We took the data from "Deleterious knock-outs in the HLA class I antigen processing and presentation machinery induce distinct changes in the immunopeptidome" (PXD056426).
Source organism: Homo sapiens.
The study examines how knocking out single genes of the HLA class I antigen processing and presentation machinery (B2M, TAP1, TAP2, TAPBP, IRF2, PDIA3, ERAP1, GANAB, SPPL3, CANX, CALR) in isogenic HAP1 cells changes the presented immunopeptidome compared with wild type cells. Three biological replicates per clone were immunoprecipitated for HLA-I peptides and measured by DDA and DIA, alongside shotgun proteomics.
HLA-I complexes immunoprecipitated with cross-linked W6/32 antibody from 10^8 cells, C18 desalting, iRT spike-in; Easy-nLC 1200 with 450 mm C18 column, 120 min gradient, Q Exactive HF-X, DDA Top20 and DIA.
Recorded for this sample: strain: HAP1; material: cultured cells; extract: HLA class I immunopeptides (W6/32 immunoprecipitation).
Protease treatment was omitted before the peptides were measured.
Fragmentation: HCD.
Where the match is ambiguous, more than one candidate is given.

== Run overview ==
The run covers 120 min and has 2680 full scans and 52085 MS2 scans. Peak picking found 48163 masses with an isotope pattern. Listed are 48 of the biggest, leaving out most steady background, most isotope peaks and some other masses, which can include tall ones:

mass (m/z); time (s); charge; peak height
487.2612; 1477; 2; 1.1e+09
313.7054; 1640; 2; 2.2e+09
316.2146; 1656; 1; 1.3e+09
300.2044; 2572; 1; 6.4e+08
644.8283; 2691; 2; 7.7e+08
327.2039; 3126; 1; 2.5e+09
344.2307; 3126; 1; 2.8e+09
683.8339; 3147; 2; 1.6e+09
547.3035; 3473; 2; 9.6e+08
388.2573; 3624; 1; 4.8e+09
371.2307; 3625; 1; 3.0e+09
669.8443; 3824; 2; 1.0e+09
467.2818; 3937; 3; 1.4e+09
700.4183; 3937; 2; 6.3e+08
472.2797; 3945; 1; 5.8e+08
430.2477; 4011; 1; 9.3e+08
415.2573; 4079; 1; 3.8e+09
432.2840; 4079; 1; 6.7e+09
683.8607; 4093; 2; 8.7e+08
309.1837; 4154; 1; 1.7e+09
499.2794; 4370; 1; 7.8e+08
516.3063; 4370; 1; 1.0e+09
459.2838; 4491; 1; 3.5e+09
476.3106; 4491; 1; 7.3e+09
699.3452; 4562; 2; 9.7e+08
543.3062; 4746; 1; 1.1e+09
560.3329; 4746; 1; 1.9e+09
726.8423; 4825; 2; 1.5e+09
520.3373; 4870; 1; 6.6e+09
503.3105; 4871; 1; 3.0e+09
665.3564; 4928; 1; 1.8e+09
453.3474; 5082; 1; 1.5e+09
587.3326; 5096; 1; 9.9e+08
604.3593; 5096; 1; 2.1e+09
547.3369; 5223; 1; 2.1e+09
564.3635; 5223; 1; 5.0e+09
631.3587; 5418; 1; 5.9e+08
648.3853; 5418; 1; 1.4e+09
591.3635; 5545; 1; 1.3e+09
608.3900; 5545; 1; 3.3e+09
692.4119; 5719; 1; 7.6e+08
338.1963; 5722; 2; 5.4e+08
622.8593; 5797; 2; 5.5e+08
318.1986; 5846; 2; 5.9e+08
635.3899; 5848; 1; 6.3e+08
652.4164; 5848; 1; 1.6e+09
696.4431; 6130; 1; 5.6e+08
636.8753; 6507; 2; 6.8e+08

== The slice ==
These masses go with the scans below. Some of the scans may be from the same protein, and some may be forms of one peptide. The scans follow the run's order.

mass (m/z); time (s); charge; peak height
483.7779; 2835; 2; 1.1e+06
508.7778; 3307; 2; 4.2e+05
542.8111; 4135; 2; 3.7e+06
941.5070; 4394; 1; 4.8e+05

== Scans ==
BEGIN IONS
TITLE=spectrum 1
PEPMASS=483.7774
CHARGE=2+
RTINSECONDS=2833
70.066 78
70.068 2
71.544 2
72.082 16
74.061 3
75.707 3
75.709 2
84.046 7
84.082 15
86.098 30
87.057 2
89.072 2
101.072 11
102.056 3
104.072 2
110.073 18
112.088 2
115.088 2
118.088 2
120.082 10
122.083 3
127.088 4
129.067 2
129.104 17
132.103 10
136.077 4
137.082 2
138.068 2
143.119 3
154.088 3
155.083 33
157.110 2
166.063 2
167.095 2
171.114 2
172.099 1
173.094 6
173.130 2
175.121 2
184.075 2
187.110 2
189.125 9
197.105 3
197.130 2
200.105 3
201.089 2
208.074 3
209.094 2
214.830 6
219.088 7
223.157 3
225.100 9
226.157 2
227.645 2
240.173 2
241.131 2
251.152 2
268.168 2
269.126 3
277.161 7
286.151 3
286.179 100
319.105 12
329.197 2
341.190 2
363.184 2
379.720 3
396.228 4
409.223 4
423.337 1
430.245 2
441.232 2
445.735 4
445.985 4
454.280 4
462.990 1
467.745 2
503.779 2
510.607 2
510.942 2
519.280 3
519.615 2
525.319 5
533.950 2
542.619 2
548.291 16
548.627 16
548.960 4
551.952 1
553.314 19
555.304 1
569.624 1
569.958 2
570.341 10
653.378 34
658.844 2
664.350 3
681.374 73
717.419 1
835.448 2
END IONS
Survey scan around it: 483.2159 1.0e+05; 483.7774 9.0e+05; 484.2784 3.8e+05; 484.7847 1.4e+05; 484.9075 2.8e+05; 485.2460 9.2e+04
Interpreted peaks: imm(P) (70.066), imm(V) (72.082), imm(E-H2O) (84.046), imm(L/I) (86.098), imm(Q) (101.072), imm(E) (102.056), imm(R-NH3) (112.088), PG-CO internal (127.088), y1 (132.103), PG internal (155.083), y2-H2O (171.114), y2 (189.125), PV internal (197.130), AQ internal (200.105), y3-H2O (268.168), b2-NH3 (269.126), b5(2+) (277.161), b2 (286.151), y3 (286.179), b6(2+) (341.190), y4-H2O (396.228), b8-H2O(2+) (409.223), a5 (525.319), b5 (553.314), a6 (653.378), b6-NH3 (664.350), b6 (681.374), b8 (835.448)
Sequence: REPVAQPGL (confidence 0.75)
Protein: Protein TANC1 (TANC1, Q9C0D5), if the peptide is right

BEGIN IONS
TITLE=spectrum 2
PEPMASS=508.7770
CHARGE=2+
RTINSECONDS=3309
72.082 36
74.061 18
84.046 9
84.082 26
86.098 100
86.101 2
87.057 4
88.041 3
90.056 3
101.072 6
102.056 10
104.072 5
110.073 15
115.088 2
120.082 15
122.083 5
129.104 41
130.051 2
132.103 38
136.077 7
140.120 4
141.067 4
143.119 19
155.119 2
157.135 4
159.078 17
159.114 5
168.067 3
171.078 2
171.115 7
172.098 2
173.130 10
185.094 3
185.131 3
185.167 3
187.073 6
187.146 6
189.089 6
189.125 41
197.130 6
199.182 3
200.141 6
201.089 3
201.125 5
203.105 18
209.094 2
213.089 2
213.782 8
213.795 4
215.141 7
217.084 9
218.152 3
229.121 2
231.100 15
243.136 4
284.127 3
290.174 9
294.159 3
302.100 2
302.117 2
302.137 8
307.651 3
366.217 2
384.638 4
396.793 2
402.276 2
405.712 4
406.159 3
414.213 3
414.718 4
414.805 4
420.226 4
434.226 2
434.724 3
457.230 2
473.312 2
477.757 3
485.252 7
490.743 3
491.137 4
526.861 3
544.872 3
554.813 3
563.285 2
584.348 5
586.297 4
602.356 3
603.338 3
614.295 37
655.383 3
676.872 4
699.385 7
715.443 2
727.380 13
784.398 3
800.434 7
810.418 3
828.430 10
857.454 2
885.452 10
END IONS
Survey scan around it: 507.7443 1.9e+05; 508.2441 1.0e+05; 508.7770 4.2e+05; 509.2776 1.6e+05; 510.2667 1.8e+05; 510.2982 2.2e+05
Interpreted peaks: imm(T) (74.061), imm(E-H2O) (84.046), imm(L/I) (86.098), imm(Q) (101.072), imm(E) (102.056), y1 (132.103), y2-H2O (171.115), y2 (189.125), y3 (290.174), b5(2+) (307.651), b7-H2O(2+) (405.712), b3 (414.213), b7(2+) (414.718), b8-H2O(2+) (434.226), b8-H2O(2+)+i (434.724), b4 (485.252), a5 (586.297), y6 (603.338), b5 (614.295), a6 (699.385), b6 (727.380), a7 (800.434), b7-H2O (810.418), b7 (828.430), a8 (857.454), b8 (885.452)
Sequence: REQAELTGL (confidence 0.99)
Protein: Serine/threonine-protein phosphatase PGAM5, mitochondrial (PGAM5, Q96HS1)

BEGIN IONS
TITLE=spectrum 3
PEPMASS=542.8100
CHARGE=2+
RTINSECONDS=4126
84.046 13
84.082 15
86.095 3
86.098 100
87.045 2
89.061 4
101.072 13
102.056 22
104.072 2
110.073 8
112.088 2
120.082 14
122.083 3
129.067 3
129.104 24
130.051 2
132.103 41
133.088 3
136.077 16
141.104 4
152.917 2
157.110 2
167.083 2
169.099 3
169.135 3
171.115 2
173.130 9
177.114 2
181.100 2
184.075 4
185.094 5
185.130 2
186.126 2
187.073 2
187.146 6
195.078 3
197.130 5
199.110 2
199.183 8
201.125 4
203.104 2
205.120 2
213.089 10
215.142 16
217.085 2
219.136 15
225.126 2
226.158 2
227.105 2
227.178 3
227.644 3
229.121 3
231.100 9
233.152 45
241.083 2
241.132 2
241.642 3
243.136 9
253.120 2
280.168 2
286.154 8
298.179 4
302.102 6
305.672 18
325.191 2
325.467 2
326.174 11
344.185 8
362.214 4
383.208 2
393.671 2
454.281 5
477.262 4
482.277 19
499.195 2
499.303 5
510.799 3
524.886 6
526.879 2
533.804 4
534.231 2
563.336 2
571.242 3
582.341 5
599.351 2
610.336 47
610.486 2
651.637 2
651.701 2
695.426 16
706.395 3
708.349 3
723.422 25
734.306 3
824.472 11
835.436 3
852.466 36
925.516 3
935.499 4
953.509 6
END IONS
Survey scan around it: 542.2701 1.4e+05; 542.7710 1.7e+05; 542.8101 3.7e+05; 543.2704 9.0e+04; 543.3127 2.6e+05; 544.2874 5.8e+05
Interpreted peaks: imm(E-H2O) (84.046), imm(L/I) (86.098), imm(Q) (101.072), imm(E) (102.056), imm(R-NH3) (112.088), y1 (132.103), PV-CO internal (169.135), PV internal (197.130), EP-CO internal (199.110), ET-CO internal (203.104), ET-H2O internal (213.089), y2-H2O (215.142), LE-H2O internal (225.126), EP internal (227.105), ET internal (231.100), y2 (233.152), b4(2+) (241.642), LE internal (243.136), b2 (286.154), b5(2+) (305.672), PVQ internal (325.191), EPV internal (326.174), y3-H2O (344.185), b6(2+) (362.214), b3 (383.208), a4 (454.281), b8(2+) (477.262), b4 (482.277), prec-H2O(2+) (533.804), a5 (582.341), b5 (610.336), a6 (695.426), b6-NH3 (706.395), b6 (723.422), a7 (824.472), b7-NH3 (835.436), b7 (852.466), a8 (925.516), b8-H2O (935.499), b8 (953.509)
Sequence: REPVQLETL (confidence 0.99)
Protein: Small nuclear ribonucleoprotein Sm D1 (SNRPD1, P62314)

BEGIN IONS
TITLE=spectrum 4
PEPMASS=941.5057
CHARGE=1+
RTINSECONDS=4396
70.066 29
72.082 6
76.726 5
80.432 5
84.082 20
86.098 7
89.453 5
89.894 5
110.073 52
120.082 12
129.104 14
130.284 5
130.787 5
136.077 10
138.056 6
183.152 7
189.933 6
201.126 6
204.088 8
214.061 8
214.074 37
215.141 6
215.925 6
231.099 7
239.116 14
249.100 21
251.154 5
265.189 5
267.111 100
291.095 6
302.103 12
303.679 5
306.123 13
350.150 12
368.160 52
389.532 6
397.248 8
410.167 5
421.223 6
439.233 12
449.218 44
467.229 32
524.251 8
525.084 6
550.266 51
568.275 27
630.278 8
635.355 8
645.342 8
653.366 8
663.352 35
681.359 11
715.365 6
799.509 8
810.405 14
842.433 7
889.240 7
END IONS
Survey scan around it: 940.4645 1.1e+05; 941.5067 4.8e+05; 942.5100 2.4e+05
Interpreted peaks: imm(V) (72.082), imm(L/I) (86.098), imm(H) (110.073), TV internal (201.126), TI internal (215.141), ET internal (231.099), a2 (239.116), b2 (267.111), b3 (368.160), a4 (439.233), b4-H2O (449.218), b4 (467.229), b5-H2O (550.266), b5 (568.275), a6 (653.366), b6-H2O (663.352), b6 (681.359), b7 (810.405)
Sequence: HETVTIEL (confidence 0.99)
Protein: Small nuclear ribonucleoprotein Sm D1 (SNRPD1, P62314)

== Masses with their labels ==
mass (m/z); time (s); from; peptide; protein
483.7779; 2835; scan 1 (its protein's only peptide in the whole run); REPVAQPGL (uncertain); TANC1, if the peptide is right (rests on one peptide)
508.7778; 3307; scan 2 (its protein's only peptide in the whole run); REQAELTGL; PGAM5 (rests on one peptide)
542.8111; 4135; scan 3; REPVQLETL; SNRPD1
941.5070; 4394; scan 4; HETVTIEL; SNRPD1

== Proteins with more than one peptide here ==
- Scans 3 and 4: 2 peptides of Small nuclear ribonucleoprotein Sm D1 (SNRPD1, P62314). These scans cover residues 12-19 and 50-58 of its 119 residues.